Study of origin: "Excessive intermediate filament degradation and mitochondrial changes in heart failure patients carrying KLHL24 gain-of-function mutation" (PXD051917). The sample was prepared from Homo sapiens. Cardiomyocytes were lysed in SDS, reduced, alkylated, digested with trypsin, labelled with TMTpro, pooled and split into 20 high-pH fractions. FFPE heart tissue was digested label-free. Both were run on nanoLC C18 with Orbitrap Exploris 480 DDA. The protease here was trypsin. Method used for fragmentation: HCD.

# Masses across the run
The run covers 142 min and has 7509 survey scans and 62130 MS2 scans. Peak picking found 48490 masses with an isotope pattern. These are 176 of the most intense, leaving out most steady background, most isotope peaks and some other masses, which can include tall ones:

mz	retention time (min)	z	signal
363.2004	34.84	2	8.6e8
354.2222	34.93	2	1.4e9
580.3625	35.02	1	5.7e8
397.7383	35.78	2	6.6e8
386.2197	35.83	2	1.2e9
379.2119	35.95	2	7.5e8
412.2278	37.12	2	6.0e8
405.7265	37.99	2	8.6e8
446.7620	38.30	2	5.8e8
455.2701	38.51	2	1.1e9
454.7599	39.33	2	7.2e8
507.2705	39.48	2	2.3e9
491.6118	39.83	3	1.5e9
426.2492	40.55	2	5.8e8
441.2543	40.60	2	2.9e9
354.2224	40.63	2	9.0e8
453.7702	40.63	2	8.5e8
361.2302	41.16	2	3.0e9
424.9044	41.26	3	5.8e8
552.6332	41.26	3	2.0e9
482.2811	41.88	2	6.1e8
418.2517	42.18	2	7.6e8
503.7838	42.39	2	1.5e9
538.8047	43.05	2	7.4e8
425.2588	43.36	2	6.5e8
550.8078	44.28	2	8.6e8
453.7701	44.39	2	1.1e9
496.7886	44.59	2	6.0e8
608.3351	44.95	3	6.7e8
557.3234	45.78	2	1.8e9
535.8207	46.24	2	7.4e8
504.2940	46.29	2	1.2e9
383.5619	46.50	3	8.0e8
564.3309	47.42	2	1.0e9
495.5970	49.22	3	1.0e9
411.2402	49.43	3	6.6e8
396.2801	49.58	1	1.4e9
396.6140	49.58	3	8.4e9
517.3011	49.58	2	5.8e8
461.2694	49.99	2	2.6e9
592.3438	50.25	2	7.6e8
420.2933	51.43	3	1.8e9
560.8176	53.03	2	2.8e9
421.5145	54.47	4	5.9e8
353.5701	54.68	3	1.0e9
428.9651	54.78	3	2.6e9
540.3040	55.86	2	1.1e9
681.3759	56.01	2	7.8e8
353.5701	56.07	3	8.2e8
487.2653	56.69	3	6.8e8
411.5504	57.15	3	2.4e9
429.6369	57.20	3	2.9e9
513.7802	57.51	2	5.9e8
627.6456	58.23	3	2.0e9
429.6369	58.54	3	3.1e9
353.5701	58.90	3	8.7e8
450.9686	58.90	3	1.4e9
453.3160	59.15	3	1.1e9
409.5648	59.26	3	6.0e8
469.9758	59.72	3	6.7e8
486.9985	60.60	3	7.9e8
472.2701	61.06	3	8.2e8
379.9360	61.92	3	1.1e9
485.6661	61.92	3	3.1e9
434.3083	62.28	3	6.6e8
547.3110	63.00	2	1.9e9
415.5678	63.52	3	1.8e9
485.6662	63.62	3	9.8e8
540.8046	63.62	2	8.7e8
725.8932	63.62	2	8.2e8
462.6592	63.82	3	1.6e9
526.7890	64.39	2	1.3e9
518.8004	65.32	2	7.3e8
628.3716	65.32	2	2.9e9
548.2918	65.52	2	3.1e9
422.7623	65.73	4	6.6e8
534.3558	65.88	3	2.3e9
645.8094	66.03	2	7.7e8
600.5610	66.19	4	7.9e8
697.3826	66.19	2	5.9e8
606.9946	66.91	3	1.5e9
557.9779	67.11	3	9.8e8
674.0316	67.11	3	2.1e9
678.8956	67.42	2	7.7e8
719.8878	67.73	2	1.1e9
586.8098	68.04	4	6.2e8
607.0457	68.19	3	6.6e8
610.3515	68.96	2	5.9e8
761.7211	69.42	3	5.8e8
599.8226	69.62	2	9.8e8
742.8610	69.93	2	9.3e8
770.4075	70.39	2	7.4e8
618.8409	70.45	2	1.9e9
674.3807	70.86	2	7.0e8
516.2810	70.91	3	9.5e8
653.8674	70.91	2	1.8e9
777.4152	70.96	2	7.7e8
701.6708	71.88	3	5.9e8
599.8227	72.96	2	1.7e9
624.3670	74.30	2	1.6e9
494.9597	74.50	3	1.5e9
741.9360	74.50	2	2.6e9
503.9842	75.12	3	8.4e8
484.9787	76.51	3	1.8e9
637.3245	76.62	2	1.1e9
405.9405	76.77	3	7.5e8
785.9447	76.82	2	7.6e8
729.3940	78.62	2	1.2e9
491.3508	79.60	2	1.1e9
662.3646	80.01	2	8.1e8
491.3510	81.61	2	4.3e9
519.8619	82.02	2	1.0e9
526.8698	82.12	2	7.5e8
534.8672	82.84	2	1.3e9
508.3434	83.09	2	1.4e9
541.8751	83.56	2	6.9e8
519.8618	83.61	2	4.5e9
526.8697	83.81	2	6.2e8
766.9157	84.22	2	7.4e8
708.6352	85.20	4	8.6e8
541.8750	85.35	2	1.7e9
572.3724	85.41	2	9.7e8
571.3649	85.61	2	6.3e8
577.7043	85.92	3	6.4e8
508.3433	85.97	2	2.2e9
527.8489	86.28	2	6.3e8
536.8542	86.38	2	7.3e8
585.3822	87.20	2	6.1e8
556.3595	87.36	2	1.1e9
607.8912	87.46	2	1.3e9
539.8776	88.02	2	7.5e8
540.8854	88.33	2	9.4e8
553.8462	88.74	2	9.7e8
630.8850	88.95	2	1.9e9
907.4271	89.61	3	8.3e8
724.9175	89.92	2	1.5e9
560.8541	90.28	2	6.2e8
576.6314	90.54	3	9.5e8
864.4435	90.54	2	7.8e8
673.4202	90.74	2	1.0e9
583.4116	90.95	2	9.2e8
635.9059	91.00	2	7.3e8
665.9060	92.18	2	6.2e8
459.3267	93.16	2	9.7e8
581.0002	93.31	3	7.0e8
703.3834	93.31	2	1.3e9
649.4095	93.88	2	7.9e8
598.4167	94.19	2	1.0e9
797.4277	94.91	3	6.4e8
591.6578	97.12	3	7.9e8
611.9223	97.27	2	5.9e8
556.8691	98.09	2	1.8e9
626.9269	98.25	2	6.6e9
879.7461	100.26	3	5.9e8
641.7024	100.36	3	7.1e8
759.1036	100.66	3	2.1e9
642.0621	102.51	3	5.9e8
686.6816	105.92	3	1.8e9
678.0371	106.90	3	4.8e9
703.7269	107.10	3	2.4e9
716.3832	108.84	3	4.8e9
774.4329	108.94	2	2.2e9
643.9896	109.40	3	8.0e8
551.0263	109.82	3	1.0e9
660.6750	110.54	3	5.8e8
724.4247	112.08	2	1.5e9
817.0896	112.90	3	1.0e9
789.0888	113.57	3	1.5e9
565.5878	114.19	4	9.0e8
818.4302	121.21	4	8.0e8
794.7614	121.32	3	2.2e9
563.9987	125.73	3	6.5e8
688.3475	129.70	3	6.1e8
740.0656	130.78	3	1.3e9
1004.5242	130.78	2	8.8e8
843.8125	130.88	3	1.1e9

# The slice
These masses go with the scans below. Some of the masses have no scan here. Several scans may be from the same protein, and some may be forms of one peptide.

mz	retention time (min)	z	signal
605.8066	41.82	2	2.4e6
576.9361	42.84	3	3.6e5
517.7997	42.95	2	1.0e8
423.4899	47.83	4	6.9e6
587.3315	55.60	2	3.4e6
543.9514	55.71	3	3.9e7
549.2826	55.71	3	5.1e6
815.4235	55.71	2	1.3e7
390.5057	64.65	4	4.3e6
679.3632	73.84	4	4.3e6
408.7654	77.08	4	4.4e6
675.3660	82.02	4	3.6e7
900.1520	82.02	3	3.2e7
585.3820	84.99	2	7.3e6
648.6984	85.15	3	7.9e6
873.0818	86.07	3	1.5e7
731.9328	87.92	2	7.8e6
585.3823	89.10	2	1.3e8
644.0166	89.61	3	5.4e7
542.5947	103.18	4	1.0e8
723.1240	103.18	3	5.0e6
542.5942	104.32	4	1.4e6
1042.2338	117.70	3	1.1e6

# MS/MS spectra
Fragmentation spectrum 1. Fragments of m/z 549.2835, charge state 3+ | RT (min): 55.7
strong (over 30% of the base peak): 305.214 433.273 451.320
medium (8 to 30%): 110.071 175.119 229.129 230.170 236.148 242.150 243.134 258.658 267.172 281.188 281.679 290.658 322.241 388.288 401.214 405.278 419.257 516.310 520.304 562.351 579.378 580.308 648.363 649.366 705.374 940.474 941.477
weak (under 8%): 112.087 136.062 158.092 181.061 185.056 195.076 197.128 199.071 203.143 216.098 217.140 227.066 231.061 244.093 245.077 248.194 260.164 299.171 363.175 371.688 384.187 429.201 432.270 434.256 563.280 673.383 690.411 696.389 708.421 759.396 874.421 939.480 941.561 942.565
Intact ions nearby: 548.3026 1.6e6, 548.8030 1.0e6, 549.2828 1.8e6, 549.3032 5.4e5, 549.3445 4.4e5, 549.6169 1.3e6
Peak annotations: y1+ +K(+304.21) at 451.320; y2+ +Q at 579.378; y3+ +E at 708.421; b1+ +(+304.21)-Q at 433.273; b2+ +M(+15.99) at 580.308; y2-NH3+ at 562.351; y2-NH3++ at 281.679; y3-H2O+ at 690.411; b2-CH4SO+ at 516.310; b2-NH3+ at 563.280; b4-CH4SO+ at 759.396; b5-CH4SO+ at 874.421; a1+ at 405.278; cleaved tag at 305.214
Candidate sequences:
- (+304.21)-QM(+15.99)QDDEQK(+304.21), firm, 99%
From: Paralemmin-1 (PALM, O75781)

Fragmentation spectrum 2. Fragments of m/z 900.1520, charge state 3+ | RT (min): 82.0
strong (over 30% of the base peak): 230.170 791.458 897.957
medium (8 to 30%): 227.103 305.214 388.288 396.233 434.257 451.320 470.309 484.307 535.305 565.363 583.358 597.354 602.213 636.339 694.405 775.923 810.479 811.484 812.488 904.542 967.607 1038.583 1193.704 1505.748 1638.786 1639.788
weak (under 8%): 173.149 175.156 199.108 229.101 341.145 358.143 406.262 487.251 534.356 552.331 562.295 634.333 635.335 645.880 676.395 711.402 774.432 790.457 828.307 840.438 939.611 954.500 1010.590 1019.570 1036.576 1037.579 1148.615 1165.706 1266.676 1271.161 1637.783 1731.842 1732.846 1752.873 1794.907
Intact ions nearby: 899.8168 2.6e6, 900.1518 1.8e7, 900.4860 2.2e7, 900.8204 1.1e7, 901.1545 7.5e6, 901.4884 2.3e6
Peak annotations: y1+ +K(+304.21) at 451.320; y2+ +N at 565.363; y3+ +E at 694.405; y4+ +P at 791.458; y4++ at 396.233; y5+ +L at 904.542; y6+ +D at 1019.570; y7+ +E at 1148.615; y10+ +PME at 1505.748; y12+ +PE at 1731.842; b1+ +(+304.21)-E at 434.257; b2+ +T at 535.305; b3+ +K(+304.21) at 967.607; b3++ at 484.307; b5+ +PE at 1193.704; b5++ at 597.354; b6++ +P at 645.880; b7++ +M at 711.402; b8++ +E at 775.923; b9++ +E at 840.438; b10+ +D at 1794.907; b10++ at 897.957; b11++ +L at 954.500; y3-H2O+ at 676.395; y4-NH3+ at 774.432; a1+ at 406.262; a3+ at 939.611; a5+ at 1165.706; internal PE-CO at 199.108; internal PE at 227.103; internal PM at 229.101; internal PEN at 341.145; internal EPM at 358.143; internal TK(+304.21) at 534.356; internal PMEED at 602.213; cleaved tag at 305.214; y12+ isotope at 1732.846
Candidate sequences:
- (+304.21)-ETK(+304.21)PEPMEEDLPENK(+304.21), firm, 99%
From: Stress-induced-phosphoprotein 1 (STIP1, P31948)

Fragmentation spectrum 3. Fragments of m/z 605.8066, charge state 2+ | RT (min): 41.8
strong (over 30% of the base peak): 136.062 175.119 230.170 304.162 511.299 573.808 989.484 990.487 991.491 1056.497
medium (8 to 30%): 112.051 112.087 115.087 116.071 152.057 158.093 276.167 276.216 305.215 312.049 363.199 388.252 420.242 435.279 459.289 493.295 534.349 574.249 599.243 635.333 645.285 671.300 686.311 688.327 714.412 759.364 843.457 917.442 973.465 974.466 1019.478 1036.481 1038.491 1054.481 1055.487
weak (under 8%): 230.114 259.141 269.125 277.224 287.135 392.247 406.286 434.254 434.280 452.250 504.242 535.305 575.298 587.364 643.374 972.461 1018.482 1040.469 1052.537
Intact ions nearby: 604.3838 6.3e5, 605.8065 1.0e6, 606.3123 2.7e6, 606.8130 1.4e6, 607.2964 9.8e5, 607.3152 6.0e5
Peak annotations: y1+ +R at 175.119; y2+ +E at 304.162; y4+ +AE at 504.242; y6+ +PS at 688.327; y7+ +A at 759.364; b1+ +(+304.21)-M(+15.99) at 452.250; y1-NH3+ at 158.093; y2-NH3+ at 287.135; y5-NH3+ at 574.249; y6-NH3+ at 671.300; b2-CH4SO+ at 459.289; b4-CH4SO+ at 643.374; b5-CH4SO+ at 714.412; b6-CH4SO+ at 843.457; b7-H2O+ at 1018.482; prec-CH4SO++ at 573.808; R-NH3 immonium at 112.087; cleaved tag at 305.215; b7-H2O+ isotope at 1019.478
Candidate sequences:
- (+304.21)-M(+15.99)APSAEER, firm, 99%
From: Acyl-coenzyme A thioesterase 9, mitochondrial (ACOT9, Q9Y305)

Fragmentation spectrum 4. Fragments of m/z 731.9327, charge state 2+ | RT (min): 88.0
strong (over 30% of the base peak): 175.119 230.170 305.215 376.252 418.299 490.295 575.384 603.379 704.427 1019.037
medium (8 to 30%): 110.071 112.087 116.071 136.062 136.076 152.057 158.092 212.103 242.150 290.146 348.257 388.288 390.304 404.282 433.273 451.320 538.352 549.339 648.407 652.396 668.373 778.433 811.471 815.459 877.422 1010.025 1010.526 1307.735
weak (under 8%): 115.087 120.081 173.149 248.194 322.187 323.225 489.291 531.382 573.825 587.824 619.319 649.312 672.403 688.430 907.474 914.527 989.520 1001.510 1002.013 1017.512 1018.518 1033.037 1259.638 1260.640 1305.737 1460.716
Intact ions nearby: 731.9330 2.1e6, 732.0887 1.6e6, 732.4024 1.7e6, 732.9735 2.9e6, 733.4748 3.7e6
Peak annotations: y1+ +K(+304.21) at 451.320; y2+ +S at 538.352; y3+ +N at 652.396; y4+ +Y at 815.459; y5+ +V at 914.527; b1+ +(+304.21)-L at 418.299; b2+ +M at 549.339; b3+ +V at 648.407; b4+ +Y at 811.471; a1+ at 390.304; Y immonium at 136.076; cleaved tag at 305.215
Candidate sequences:
- (+304.21)-LMVYNSK(+304.21), good, 90%
From: Golgi reassembly-stacking protein 1 (GORASP1, Q9BQQ3)

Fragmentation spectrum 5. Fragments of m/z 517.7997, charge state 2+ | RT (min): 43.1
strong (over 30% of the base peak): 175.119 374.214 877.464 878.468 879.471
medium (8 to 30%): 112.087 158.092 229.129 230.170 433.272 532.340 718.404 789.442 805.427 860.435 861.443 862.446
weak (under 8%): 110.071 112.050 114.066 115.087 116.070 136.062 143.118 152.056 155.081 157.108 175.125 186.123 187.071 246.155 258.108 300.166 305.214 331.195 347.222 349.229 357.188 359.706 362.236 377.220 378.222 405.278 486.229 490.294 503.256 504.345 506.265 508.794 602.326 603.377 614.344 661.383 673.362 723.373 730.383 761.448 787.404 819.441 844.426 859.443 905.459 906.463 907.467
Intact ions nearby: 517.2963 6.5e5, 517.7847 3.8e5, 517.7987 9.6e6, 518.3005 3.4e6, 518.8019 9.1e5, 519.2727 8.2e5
Peak annotations: y1+ +R at 175.119; y2+ +A at 246.155; y4+ +GA at 374.214; y5+ +E at 503.256; y6+ +V at 602.326; y7+ +A at 673.362; b1+ +(+304.21)-G at 362.236; b2+ +A at 433.272; b3+ +V at 532.340; b4+ +E at 661.383; b5+ +G at 718.404; b6+ +A at 789.442; y1-H2O+ at 157.108; y1-NH3+ at 158.092; y2-NH3+ at 229.129; y3-NH3+ at 300.166; y4-NH3+ at 357.188; y5-NH3+ at 486.229; a2+ at 405.278; a3+ at 504.345; a6+ at 761.448; prec-H2O++ at 508.794; internal EGA at 258.108; R-NH3 immonium at 112.087; cleaved tag at 305.214
Candidate sequences:
- (+304.21)-GAVEGAAR, firm, 99%
From: Paralemmin-1 (PALM, O75781)

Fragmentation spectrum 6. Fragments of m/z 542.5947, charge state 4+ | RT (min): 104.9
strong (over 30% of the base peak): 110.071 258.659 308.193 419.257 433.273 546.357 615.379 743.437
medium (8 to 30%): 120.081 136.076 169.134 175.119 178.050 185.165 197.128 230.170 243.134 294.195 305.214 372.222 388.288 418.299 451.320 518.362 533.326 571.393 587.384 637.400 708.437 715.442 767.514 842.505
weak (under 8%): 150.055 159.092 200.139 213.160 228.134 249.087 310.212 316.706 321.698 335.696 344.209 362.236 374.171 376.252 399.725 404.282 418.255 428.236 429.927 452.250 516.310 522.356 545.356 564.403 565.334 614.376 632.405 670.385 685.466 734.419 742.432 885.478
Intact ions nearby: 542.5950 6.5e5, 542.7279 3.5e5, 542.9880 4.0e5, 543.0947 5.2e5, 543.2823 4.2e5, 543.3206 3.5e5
Peak annotations: y1+ +R at 175.119; y5+ at 571.393; y7+ +PV at 767.514; y10++ +GK(+304.21)L at 685.466; b1+ +(+304.21)-I at 418.299; b2+ +D at 533.326; b3+ +H at 670.385; b3++ at 335.696; b4++ +Q at 399.725; b5++ +G at 428.236; b6+++ +K(+304.21) at 429.927; H immonium at 110.071; cleaved tag at 305.214
Candidate sequences:
- (+304.21)-IDHQGK(+304.21)LPVLLLGR, good, 90%
From: Serine protease HTRA1 (HTRA1, Q92743)

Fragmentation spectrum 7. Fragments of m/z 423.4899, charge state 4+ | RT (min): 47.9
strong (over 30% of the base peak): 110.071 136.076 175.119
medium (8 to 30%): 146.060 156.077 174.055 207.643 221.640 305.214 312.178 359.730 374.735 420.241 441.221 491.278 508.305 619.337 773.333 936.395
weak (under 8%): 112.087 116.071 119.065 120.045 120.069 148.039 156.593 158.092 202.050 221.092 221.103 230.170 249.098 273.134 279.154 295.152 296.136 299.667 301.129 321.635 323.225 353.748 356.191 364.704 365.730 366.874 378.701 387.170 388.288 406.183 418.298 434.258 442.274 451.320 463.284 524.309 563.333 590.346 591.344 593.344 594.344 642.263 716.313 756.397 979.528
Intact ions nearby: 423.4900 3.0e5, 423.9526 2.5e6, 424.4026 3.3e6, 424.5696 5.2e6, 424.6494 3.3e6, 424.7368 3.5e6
Peak annotations: y1+ +R at 175.119; y3++ +VK(+304.21) at 353.748; y6++ +PED at 524.309; b1+ +(+304.21)-H at 442.274; b1++ at 221.640; b2++ +D at 279.154; y1-NH3+ at 158.092; H immonium at 110.071; R-NH3 immonium at 112.087; cleaved tag at 305.214
Candidate sequences:
- (+304.21)-HDSPEDVK(+304.21)R, firm, 99%
From: Stress-induced-phosphoprotein 1 (STIP1, P31948)

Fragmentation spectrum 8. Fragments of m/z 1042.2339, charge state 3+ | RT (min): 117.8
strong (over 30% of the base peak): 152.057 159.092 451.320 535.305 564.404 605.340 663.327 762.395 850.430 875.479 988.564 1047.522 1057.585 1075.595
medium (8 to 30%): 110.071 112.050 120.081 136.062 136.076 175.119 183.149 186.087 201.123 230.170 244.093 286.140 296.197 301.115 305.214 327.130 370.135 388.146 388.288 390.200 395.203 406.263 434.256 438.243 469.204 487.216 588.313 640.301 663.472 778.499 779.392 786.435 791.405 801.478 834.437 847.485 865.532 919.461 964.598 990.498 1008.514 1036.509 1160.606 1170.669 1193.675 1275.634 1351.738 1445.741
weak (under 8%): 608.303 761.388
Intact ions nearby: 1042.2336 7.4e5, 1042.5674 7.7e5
Peak annotations: y1+ +K(+304.21) at 451.320; y2+ +I at 564.404; y3+ +V at 663.472; y4+ +D at 778.499; y5+ +S at 865.532; y6+ +V at 964.598; y8+ +ND at 1193.675; y10+ +SA at 1351.738; b1+ +(+304.21)-E at 434.256; b3+ +ND at 663.327; b4+ +V at 762.395; b5+ +I at 875.479; b6+ +I at 988.564; b7+ +S at 1075.595; b7-H2O+ at 1057.585; b8-H2O+ at 1170.669; a1+ at 406.263; a5+ at 847.485; internal GQ at 186.087; internal IS at 201.123; internal IN(+0.98)G at 286.140; internal N(+0.98)GQ at 301.115; internal N(+0.98)GQS at 388.146; cleaved tag at 305.214
Candidate sequences:
- (+304.21)-ENDVIISIN(+0.98)GQSVVSANDVSDVIK(+304.21), good, 85%
From: Serine protease HTRA1 (HTRA1, Q92743)

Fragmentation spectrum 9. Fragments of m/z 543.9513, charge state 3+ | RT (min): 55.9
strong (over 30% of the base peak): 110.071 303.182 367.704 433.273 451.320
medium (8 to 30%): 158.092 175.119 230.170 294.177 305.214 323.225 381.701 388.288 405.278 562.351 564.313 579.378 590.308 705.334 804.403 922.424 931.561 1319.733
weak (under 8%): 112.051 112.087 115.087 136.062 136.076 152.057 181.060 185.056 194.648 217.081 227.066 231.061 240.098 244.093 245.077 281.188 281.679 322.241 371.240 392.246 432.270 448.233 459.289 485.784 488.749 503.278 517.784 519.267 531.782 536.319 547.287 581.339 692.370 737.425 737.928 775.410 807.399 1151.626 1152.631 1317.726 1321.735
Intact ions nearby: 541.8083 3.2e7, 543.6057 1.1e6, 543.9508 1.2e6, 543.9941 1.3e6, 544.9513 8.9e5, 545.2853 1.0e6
Relative to scan 1, the neutral mass is about 16.00 Da lighter. The peaks in common include that scan's b1+, y1+ and y2+. Shifted by that mass: that scan's b2+ to 564.313.
Peak annotations: y1+ +K(+304.21) at 451.320; y2+ +Q at 579.378; b1+ +(+304.21)-Q at 433.273; b2+ +M at 564.313; b3+ +Q at 692.370; b4+ +D at 807.399; b5+ +D at 922.424; y2-NH3+ at 562.351; y2-NH3++ at 281.679; b2-NH3+ at 547.287; a1+ at 405.278; a2+ at 536.319; cleaved tag at 305.214
Candidate sequences:
- (+304.21)-QMQDDEQK(+304.21), firm, 99%
From: Paralemmin-1 (PALM, O75781)

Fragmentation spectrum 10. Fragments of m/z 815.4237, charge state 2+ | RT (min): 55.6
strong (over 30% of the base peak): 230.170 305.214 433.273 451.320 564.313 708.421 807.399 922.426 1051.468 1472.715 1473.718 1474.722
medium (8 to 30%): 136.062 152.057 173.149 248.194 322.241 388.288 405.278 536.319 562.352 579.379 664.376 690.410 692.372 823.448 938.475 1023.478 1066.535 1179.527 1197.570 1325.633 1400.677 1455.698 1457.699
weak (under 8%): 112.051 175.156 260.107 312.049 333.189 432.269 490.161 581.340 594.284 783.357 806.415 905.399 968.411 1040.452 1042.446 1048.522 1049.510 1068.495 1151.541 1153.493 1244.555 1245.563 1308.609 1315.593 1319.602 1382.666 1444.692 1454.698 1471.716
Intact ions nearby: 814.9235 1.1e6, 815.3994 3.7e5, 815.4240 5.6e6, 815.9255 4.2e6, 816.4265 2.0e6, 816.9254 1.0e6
The same neutral mass as scan 9, at another charge and at about the same time. The peaks in common include scan 9's b1+, b2+, b3+, b4+, b5+, y1+ and y2+.
Peak annotations: y1+ +K(+304.21) at 451.320; y2+ +Q at 579.379; y3+ +E at 708.421; y4+ +D at 823.448; y5+ +D at 938.475; y6+ +Q at 1066.535; y7+ +M at 1197.570; b1+ +(+304.21)-Q at 433.273; b2+ +M at 564.313; b3+ +Q at 692.372; b4+ +D at 807.399; b5+ +D at 922.426; b6+ +E at 1051.468; b7+ +Q at 1179.527; y2-NH3+ at 562.352; y3-H2O+ at 690.410; y6-H2O+ at 1048.522; y6-NH3+ at 1049.510; b5-NH3+ at 905.399; a1+ at 405.278; a2+ at 536.319; a3+ at 664.376; a6+ at 1023.478; prec-H2O++ at 806.415; internal MQ at 260.107; internal MQDD at 490.161; cleaved tag at 305.214
Candidate sequences:
- (+304.21)-QMQDDEQK(+304.21), firm, 99%
From: Paralemmin-1 (PALM, O75781)

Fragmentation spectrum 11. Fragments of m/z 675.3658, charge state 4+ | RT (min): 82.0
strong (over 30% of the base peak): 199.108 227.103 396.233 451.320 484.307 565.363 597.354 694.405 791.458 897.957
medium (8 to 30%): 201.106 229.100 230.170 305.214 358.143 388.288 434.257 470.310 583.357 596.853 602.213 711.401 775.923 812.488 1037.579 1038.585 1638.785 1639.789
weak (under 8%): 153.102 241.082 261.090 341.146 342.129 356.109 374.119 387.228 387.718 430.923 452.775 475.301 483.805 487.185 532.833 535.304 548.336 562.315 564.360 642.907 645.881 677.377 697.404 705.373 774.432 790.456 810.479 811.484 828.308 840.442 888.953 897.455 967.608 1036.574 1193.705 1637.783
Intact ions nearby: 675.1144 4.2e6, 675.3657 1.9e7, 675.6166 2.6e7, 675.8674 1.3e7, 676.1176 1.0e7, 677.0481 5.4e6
Same neutral mass as scan 2, in a different charge state and at about the same time. The peaks in common include scan 2's b8++, b9++, b10++, y1+, y2+, y3+, y4+ and y4++.
Peak annotations: y1+ +K(+304.21) at 451.320; y2+ +N at 565.363; y3+ +E at 694.405; y4+ +P at 791.458; y4++ at 396.233; y5++ +L at 452.775; b1+ +(+304.21)-E at 434.257; b2+ +T at 535.304; b3+ +K(+304.21) at 967.608; b3++ at 484.307; b4++ +P at 532.833; b5+ +E at 1193.705; b5++ at 597.354; b6++ +P at 645.881; b7++ +M at 711.401; b8++ +E at 775.923; b9++ +E at 840.442; b10++ +D at 897.957; y2-NH3+ at 548.336; y3-NH3+ at 677.377; y4-NH3+ at 774.432; y4-H2O++ at 387.228; y4-NH3++ at 387.718; b3-H2O++ at 475.301; b10-H2O++ at 888.953; internal PE-CO at 199.108; internal PM-CO at 201.106; internal PE at 227.103; internal PM at 229.100; internal ME at 261.090; internal PEN at 341.146; internal EED-H2O at 356.109; internal EPM at 358.143; internal EED at 374.119; internal EPME at 487.185; internal PMEED at 602.213; cleaved tag at 305.214
Candidate sequences:
- (+304.21)-ETK(+304.21)PEPMEEDLPENK(+304.21), firm, 99%
From: Stress-induced-phosphoprotein 1 (STIP1, P31948)

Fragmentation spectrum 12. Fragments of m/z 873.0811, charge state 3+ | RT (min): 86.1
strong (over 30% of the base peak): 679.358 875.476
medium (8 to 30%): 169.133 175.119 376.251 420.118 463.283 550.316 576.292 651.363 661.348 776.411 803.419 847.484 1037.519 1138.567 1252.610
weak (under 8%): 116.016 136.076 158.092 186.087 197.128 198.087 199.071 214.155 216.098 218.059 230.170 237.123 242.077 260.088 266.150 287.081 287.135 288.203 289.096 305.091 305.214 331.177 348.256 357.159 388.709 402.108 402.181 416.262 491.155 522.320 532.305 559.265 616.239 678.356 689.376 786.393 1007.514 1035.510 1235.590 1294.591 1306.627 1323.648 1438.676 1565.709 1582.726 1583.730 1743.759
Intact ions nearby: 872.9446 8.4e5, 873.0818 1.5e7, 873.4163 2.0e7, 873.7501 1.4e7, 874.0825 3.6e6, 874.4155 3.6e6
Peak annotations: y1+ +R at 175.119; y2+ +L at 288.203; y3+ +Q at 416.262; y4+ +C(+57.02) at 576.292; y5+ +L at 689.376; y6+ +N at 803.419; y8+ +YA at 1037.519; y9+ +T at 1138.567; y10+ +N at 1252.610; y11+ +A at 1323.648; y12+ +D at 1438.676; y14+ +GS at 1582.726; b1+ +(+304.21)-A at 376.251; b2+ +S at 463.283; b3+ +S at 550.316; b4+ +E at 679.358; b5+ +P at 776.411; b6+ +V at 875.476; b7+ +C(+57.02) at 1035.510; b10+ +GSD at 1294.591; y1-NH3+ at 158.092; y4-NH3+ at 559.265; y6-NH3+ at 786.393; y10-NH3+ at 1235.590; y11-NH3+ at 1306.627; y14-NH3+ at 1565.709; b3-H2O+ at 532.305; b4-H2O+ at 661.348; a1+ at 348.256; a3+ at 522.320; a4+ at 651.363; a6+ at 847.484; a7+ at 1007.514; internal PV-CO at 169.133; internal AN at 186.087; internal PV at 197.128; internal NT-H2O at 198.087; internal NT at 216.098; internal C(+57.02)G at 218.059; internal GSD-H2O at 242.077; internal GSD at 260.088; internal C(+57.02)GS-H2O at 287.081; internal ANT at 287.135; internal C(+57.02)Q at 289.096; internal C(+57.02)GS at 305.091; internal PVC(+57.02) at 357.159; internal LC(+57.02)Q at 402.181; internal C(+57.02)GSD at 420.118; internal PVC(+57.02)GSD at 616.239; Y immonium at 136.076; cleaved tag at 305.214; y14+ isotope at 1583.730
Candidate sequences:
- (+304.21)-ASSEPVC(+57.02)GSDANTYANLC(+57.02)QLR, firm, 99%
From: Serine protease HTRA1 (HTRA1, Q92743)

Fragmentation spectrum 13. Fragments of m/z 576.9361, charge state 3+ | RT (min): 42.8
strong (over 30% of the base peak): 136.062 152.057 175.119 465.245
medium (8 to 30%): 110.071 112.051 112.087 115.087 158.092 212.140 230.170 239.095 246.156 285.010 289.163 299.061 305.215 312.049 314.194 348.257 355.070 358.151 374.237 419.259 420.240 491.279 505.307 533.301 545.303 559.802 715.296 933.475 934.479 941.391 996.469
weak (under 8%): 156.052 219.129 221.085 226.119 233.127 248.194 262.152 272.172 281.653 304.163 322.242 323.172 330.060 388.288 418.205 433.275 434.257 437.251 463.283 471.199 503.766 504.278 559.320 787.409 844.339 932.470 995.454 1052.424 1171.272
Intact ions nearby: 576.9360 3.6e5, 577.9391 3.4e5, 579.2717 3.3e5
Peak annotations: y1+ +R at 175.119; y3+ +GG at 289.163; y4+ +E at 418.205; y6+ +HC(+57.02) at 715.296; y6++ at 358.151; y7+ +E at 844.339; y8+ +P at 941.391; y8++ at 471.199; b1+ +(+304.21)-C(+57.02) at 465.245; b4+ +PPQ at 787.409; y1-NH3+ at 158.092; y9-NH3+ at 1052.424; a1+ at 437.251; internal PPQ at 323.172; H immonium at 110.071; R-NH3 immonium at 112.087; cleaved tag at 305.215
Candidate sequences:
- (+304.21)-C(+57.02)PPQPEHC(+57.02)EGGR selected as M+1, firm, 99%
From: Serine protease HTRA1 (HTRA1, Q92743)

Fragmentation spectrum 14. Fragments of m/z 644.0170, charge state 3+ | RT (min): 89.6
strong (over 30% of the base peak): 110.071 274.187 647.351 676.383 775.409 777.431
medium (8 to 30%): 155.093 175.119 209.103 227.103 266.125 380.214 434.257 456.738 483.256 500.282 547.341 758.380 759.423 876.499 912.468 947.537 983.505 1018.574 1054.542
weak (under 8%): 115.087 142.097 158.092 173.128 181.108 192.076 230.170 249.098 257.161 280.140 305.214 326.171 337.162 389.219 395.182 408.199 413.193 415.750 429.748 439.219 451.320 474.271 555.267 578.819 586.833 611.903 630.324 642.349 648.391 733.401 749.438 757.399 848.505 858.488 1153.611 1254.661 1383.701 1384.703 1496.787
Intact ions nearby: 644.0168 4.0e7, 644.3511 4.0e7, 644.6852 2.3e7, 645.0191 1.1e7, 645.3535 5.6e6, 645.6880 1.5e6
Peak annotations: y1+ +R at 175.119; y2+ +V at 274.187; y4+ +PE at 500.282; y5+ +F at 647.351; y6+ +Q at 775.409; y7+ +H at 912.468; y7++ at 456.738; y8+ +A at 983.505; y9+ +A at 1054.542; y10+ +V at 1153.611; y11+ +T at 1254.661; y12+ +E at 1383.701; y13+ +L at 1496.787; b1+ +(+304.21)-E at 434.257; b2+ +L at 547.341; b3+ +E at 676.383; b4+ +T at 777.431; b5+ +V at 876.499; b6+ +A at 947.537; b7+ +A at 1018.574; b9++ +HQ at 642.349; y1-NH3+ at 158.092; y2-NH3+ at 257.161; y4-NH3+ at 483.256; y5-NH3+ at 630.324; y6-H2O+ at 757.399; y6-NH3+ at 758.380; b4-H2O+ at 759.423; b5-H2O+ at 858.488; a3+ at 648.391; a4+ at 749.438; a5+ at 848.505; internal AH-CO at 181.108; internal AH at 209.103; internal PE at 227.103; internal HQ at 266.125; internal AAH at 280.140; internal PEV at 326.171; internal AHQ at 337.162; internal AAHQ at 408.199; internal HQF at 413.193; H immonium at 110.071; cleaved tag at 305.214; y12+ isotope at 1384.703
Candidate sequences:
- (+304.21)-ELETVAAHQFPEVR, firm, 99%
From: BOS complex subunit NCLN (NCLN, Q969V3)

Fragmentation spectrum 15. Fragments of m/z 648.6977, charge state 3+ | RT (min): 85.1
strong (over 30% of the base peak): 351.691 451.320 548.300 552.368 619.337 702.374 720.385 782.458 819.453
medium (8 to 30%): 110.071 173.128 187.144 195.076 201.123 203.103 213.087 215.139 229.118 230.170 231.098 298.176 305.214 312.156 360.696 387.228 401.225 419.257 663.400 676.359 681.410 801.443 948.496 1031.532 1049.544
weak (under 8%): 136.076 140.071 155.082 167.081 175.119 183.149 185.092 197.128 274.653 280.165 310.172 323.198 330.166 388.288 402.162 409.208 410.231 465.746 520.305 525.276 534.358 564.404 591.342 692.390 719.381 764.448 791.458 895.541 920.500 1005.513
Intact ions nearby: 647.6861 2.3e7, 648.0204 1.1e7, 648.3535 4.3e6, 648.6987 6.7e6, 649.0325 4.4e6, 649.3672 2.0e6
Peak annotations: y1+ +K(+304.21) at 451.320; y2+ +T at 552.368; y3+ +E at 681.410; y4+ +T at 782.458; y5+ +L at 895.541; b1+ +(+304.21)-N at 419.257; b2+ +E at 548.300; b3+ +A at 619.337; b4+ +T at 720.385; b5+ +V at 819.453; b6+ +E at 948.496; b7+ +T at 1049.544; y2-H2O+ at 534.358; y3-H2O+ at 663.400; y4-H2O+ at 764.448; b4-H2O+ at 702.374; b5-H2O+ at 801.443; b7-H2O+ at 1031.532; a2+ at 520.305; a3+ at 591.342; a4+ at 692.390; a5+ at 791.458; a6+ at 920.500; internal TV-CO at 173.128; internal TL-CO at 187.144; internal TL-H2O at 197.128; internal TV at 201.123; internal ET-CO at 203.103; internal ET-H2O at 213.087; internal TL at 215.139; internal VE at 229.118; internal ET at 231.098; internal TVE-H2O at 312.156; internal TVE at 330.166; cleaved tag at 305.214
Candidate sequences:
- (+304.21)-NEATVETLTETK(+304.21), firm, 99%
From: ATP-dependent RNA helicase DDX24 (DDX24, Q9GZR7)

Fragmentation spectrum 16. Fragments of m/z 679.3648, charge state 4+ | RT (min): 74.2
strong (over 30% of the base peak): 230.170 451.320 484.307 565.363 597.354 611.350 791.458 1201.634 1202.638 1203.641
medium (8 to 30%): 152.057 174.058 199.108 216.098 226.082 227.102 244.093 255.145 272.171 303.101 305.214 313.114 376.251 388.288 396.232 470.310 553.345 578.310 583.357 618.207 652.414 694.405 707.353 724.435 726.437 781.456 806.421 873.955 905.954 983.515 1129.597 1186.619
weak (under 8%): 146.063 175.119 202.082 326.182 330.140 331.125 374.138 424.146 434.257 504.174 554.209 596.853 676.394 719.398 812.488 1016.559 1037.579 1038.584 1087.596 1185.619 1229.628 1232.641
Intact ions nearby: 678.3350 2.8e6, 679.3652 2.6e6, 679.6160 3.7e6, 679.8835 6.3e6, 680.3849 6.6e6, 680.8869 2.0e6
Compared with scan 2, this peptide measures about 16.00 Da heavier. Shared peaks include scan 2's b1+, b3++, b5++, y1+, y2+, y3+, y4+ and y4++. Moved by the same mass, divided by the ion's charge: scan 2's b7++ to 719.398, b10++ to 905.954.
Peak annotations: y1+ +K(+304.21) at 451.320; y2+ +N at 565.363; y3+ +E at 694.405; y4+ +P at 791.458; y4++ at 396.232; b1+ +(+304.21)-E at 434.257; b3++ +TK(+304.21) at 484.307; b5++ +PE at 597.354; b7++ +PM(+15.99) at 719.398; b10++ +EED at 905.954; y3-H2O+ at 676.394; internal EPM(+15.99) at 374.138; internal PM(+15.99)EED at 618.207; cleaved tag at 305.214
Candidate sequences:
- (+304.21)-ETK(+304.21)PEPM(+15.99)EEDLPENK(+304.21), firm, 99%
From: Stress-induced-phosphoprotein 1 (STIP1, P31948)
Likely also present: (+304.21)-ASDEVPLAPR, charge 2, m/z 679.88; its peaks: y1+ at 175.119; y2+ at 272.171; y5+ at 553.345; b3+ at 578.310; y6+ at 652.414; b4+ at 707.353; y7+ at 781.456; b5+ at 806.421; y9+ at 983.515; b7+ at 1016.559; b8+ at 1087.596

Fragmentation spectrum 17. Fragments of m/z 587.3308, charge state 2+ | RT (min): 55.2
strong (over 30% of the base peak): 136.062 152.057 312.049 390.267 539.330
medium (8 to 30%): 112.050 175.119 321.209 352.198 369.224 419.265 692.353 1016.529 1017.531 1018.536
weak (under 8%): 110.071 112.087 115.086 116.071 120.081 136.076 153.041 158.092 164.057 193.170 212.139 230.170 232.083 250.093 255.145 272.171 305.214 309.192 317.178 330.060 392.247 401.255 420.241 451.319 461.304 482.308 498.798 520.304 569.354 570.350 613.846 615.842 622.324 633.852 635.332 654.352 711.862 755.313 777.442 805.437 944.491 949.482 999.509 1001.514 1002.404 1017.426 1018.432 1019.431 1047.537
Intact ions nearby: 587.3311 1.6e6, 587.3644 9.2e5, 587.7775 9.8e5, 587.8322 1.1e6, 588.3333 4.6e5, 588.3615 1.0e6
Peak annotations: y1+ +R at 175.119; y2+ +P at 272.171; y3+ +P at 369.224; y4+ +L at 482.308; y5+ +G at 539.330; y6+ +D at 654.352; b1+ +(+304.21)-S at 392.247; b2+ +Q at 520.304; b3+ +D at 635.332; b4+ +G at 692.353; b5+ +L at 805.437; y1-NH3+ at 158.092; y2-NH3+ at 255.145; y3-NH3+ at 352.198; a5+ at 777.442; R-NH3 immonium at 112.087; cleaved tag at 305.214
Candidate sequences:
- (+304.21)-SQDGLPPR, firm, 99%
From: Acyl-coenzyme A thioesterase 9, mitochondrial (ACOT9, Q9Y305)

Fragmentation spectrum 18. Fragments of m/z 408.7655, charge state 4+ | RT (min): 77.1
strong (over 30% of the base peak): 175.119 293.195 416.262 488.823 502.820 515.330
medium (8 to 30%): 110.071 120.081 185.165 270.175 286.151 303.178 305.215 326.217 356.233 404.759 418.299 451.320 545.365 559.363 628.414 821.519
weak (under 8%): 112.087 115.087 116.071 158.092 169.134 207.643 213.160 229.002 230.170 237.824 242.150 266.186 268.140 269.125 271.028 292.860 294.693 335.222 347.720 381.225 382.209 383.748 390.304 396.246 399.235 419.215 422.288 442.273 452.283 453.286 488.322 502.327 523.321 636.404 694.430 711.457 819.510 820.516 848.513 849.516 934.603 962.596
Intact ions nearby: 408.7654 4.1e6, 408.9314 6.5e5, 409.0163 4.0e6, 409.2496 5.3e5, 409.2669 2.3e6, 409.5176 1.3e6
Peak annotations: y1+ +R at 175.119; y2+ +Q at 303.178; y3+ +L at 416.262; y4+ +V at 515.330; y5+ +I at 628.414; b1+ +(+304.21)-L at 418.299; b3+ +HR at 711.457; b3++ at 356.233; b3+++ at 237.824; b4++ +P at 404.759; b4+++ at 270.175; b5++ +P at 453.286; b6++ +V at 502.820; b7++ +I at 559.363; y1-NH3+ at 158.092; y2-NH3+ at 286.151; y3-NH3+ at 399.235; b3-NH3+ at 694.430; b3-NH3++ at 347.720; b4-NH3++ at 396.246; a1+ at 390.304; internal VI-CO at 185.165; internal VI at 213.160; internal LQ at 242.150; H immonium at 110.071; R-NH3 immonium at 112.087; cleaved tag at 305.215
Candidate sequences:
- (+304.21)-LHRPPVIVLQR, firm, 99%
From: Serine protease HTRA1 (HTRA1, Q92743)

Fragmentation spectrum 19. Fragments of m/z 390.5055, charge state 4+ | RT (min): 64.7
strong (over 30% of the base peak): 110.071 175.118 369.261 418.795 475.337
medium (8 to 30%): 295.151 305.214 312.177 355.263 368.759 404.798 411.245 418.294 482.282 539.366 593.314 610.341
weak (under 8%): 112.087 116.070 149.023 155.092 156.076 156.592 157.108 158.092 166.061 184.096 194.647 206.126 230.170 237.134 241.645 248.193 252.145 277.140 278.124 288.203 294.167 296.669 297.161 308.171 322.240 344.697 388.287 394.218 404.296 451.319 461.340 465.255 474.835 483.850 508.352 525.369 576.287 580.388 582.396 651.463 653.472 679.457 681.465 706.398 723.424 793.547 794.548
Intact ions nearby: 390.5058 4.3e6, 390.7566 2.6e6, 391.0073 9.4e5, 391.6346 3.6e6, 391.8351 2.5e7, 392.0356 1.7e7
Peak annotations: y1+ +R at 175.118; y2+ +H at 312.177; y2++ at 156.592; y3+ +V at 411.245; y3++ at 206.126; y4+ +A at 482.282; y4++ at 241.645; y5+ +Q at 610.341; y6+ +L at 723.424; b1++ +(+304.21)-K(+304.21) at 369.261; b2++ +V at 418.795; b3++ +L at 475.337; b4++ +Q at 539.366; y1-H2O+ at 157.108; y1-NH3+ at 158.092; y2-H2O+ at 294.167; y2-NH3+ at 295.151; y3-NH3+ at 394.218; y4-NH3+ at 465.255; y5-NH3+ at 593.314; y5-NH3++ at 297.161; y6-NH3+ at 706.398; internal VH at 237.134; internal AVH at 308.171; H immonium at 110.071; R-NH3 immonium at 112.087; cleaved tag at 305.214
Candidate sequences:
- (+304.21)-K(+304.21)VLQAVHR, firm, 99%
From: Reticulon-2 (RTN2, O75298)

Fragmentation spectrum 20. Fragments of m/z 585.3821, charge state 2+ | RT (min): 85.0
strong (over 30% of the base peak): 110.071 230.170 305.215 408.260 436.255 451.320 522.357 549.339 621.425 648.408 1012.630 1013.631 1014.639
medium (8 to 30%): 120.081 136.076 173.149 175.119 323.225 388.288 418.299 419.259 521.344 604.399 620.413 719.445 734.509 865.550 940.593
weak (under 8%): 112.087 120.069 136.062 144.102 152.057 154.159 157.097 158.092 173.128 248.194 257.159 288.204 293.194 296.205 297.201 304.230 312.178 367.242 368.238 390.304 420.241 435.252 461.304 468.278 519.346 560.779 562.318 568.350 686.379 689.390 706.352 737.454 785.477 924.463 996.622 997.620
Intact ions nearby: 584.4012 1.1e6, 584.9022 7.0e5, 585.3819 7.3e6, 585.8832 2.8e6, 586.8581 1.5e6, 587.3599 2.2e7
Peak annotations: y1+ +K(+304.21) at 451.320; y3+ +GI at 621.425; y4+ +L at 734.509; b4+ at 436.255; b5+ +L at 549.339; b7+ +GI at 719.445; y3-NH3+ at 604.399; a4+ at 408.260; a5+ at 521.344; cleaved tag at 305.215
Candidate sequences:
- QPLPLGIK(+304.21), fair, 75%
- QPLPLGLK(+304.21), speculative, 5%
Mass alone cannot separate the I and L versions.
From: Paralemmin-1 (PALM, O75781) (or a close relative)

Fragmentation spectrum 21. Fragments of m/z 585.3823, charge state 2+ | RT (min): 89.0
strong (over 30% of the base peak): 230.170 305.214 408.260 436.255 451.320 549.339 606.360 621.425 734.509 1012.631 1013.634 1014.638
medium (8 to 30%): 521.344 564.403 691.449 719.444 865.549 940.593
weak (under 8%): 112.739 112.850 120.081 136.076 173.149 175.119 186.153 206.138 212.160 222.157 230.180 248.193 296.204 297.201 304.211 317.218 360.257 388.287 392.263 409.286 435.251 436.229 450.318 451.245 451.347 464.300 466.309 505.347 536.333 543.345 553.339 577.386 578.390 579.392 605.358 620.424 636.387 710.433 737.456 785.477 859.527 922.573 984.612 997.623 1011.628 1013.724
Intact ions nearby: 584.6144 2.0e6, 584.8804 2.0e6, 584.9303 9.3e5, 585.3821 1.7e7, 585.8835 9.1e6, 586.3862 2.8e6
Peak annotations: y1+ +K(+304.21) at 451.320; y2+ +I at 564.403; y3+ +G at 621.425; y4+ +L at 734.509; b4+ at 436.255; b5+ +L at 549.339; b6+ +G at 606.360; b7+ +I at 719.444; a4+ at 408.260; a5+ at 521.344; a7+ at 691.449; cleaved tag at 305.214
Candidate sequences:
- QPLPLGIK(+304.21), fair, 80%
- QPLPLGLK(+304.21), speculative, 10%
Mass alone cannot separate the I and L versions.
From: Paralemmin-1 (PALM, O75781) (or a close relative)

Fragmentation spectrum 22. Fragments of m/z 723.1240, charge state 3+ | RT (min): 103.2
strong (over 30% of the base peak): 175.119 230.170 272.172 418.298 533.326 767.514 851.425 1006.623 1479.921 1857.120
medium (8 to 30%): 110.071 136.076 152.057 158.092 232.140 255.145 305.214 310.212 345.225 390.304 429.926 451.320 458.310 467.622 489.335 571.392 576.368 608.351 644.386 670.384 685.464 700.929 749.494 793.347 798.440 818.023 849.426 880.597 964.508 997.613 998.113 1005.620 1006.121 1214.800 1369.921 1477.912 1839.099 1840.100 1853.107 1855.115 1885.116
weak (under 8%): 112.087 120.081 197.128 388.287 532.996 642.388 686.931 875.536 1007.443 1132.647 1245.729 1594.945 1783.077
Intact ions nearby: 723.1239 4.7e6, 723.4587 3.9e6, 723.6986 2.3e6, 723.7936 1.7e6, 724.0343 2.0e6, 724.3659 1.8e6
The same neutral mass as scan 6, in a different charge state, but 2 min earlier. The peaks in common include that scan's b1+, b2+, b3+, y1+, y5+, y7+ and y10++.
Peak annotations: y1+ +R at 175.119; y2+ +G at 232.140; y3+ +L at 345.225; y4+ +L at 458.310; y5+ +L at 571.392; y7+ +PV at 767.514; y8+ +L at 880.597; y10+ +GK(+304.21) at 1369.921; y10++ at 685.464; y11++ +Q at 749.494; y12++ +H at 818.023; y13++ +D at 875.536; b1+ +(+304.21)-I at 418.298; b2+ +D at 533.326; b3+ +H at 670.384; b4+ +Q at 798.440; b6++ +GK(+304.21) at 644.386; b7++ +L at 700.929; y1-NH3+ at 158.092; a1+ at 390.304; a3+ at 642.388; internal LPV at 310.212; H immonium at 110.071; R-NH3 immonium at 112.087; cleaved tag at 305.214
Candidate sequences:
- (+304.21)-IDHQGK(+304.21)LPVLLLGR, firm, 99%
From: Serine protease HTRA1 (HTRA1, Q92743)
Likely also present: (+304.21)-LASC(+57.02)DIVVDVGGEYDPR, charge 3, m/z 723.70; its peaks: y2+ at 272.172; b2+ at 489.335; b3+ at 576.368; y7+ at 793.347; b5+ at 851.425; b6+ at 964.508; y9+ at 1007.443

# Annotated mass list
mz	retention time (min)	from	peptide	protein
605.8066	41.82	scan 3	(+304.21)-M(+15.99)APSAEER	ACOT9
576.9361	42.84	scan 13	(+304.21)-C(+57.02)PPQPEHC(+57.02)EGGR selected as M+1	HTRA1
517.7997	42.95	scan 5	(+304.21)-GAVEGAAR	PALM
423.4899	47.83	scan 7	(+304.21)-HDSPEDVK(+304.21)R	STIP1
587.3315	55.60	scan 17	(+304.21)-SQDGLPPR	ACOT9
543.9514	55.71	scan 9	(+304.21)-QMQDDEQK(+304.21)	PALM
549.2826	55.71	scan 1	(+304.21)-QM(+15.99)QDDEQK(+304.21)	PALM
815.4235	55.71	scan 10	(+304.21)-QMQDDEQK(+304.21)	PALM
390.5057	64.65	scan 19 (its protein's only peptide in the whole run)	(+304.21)-K(+304.21)VLQAVHR	RTN2 (rests on one peptide)
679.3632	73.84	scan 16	(+304.21)-ETK(+304.21)PEPM(+15.99)EEDLPENK(+304.21)	STIP1
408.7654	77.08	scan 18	(+304.21)-LHRPPVIVLQR	HTRA1
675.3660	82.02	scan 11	(+304.21)-ETK(+304.21)PEPMEEDLPENK(+304.21)	STIP1
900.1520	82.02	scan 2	(+304.21)-ETK(+304.21)PEPMEEDLPENK(+304.21)	STIP1
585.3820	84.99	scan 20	QPLPLGIK(+304.21) (I or L uncertain)	PALM (or a close relative)
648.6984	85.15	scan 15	(+304.21)-NEATVETLTETK(+304.21)	DDX24
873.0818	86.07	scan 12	(+304.21)-ASSEPVC(+57.02)GSDANTYANLC(+57.02)QLR	HTRA1
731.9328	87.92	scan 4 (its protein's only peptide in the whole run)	(+304.21)-LMVYNSK(+304.21)	GORASP1 (rests on one peptide)
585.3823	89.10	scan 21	QPLPLGIK(+304.21) (I or L uncertain)	PALM (or a close relative)
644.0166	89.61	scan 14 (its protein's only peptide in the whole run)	(+304.21)-ELETVAAHQFPEVR	NCLN (rests on one peptide)
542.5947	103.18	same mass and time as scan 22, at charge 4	(+304.21)-IDHQGK(+304.21)LPVLLLGR	HTRA1
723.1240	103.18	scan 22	(+304.21)-IDHQGK(+304.21)LPVLLLGR	HTRA1
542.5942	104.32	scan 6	(+304.21)-IDHQGK(+304.21)LPVLLLGR	HTRA1
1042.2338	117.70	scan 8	(+304.21)-ENDVIISIN(+0.98)GQSVVSANDVSDVIK(+304.21)	HTRA1

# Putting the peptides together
- Scans 1, 5, 9, 10, 20 and 21: 3 peptides of Paralemmin-1 (PALM, O75781). These scans cover residues 73-80, 197-204 and 258-265 of its 387 residues. 1 of the peptides could also come from a close relative.
- Scans 2, 7, 11 and 16: 2 peptides of Stress-induced-phosphoprotein 1 (STIP1, P31948). These scans cover residues 208-222 and 479-487 of its 543 residues.
- Scans 3 and 17: 2 peptides of Acyl-coenzyme A thioesterase 9, mitochondrial (ACOT9, Q9Y305). These scans cover residues 74-81 and 251-258 of its 439 residues.
- Scans 6, 8, 12, 13, 18 and 22: 5 peptides of Serine protease HTRA1 (HTRA1, Q92743). These scans cover residues 46-57, 113-133, 142-152, 256-269 and 430-453 of its 480 residues.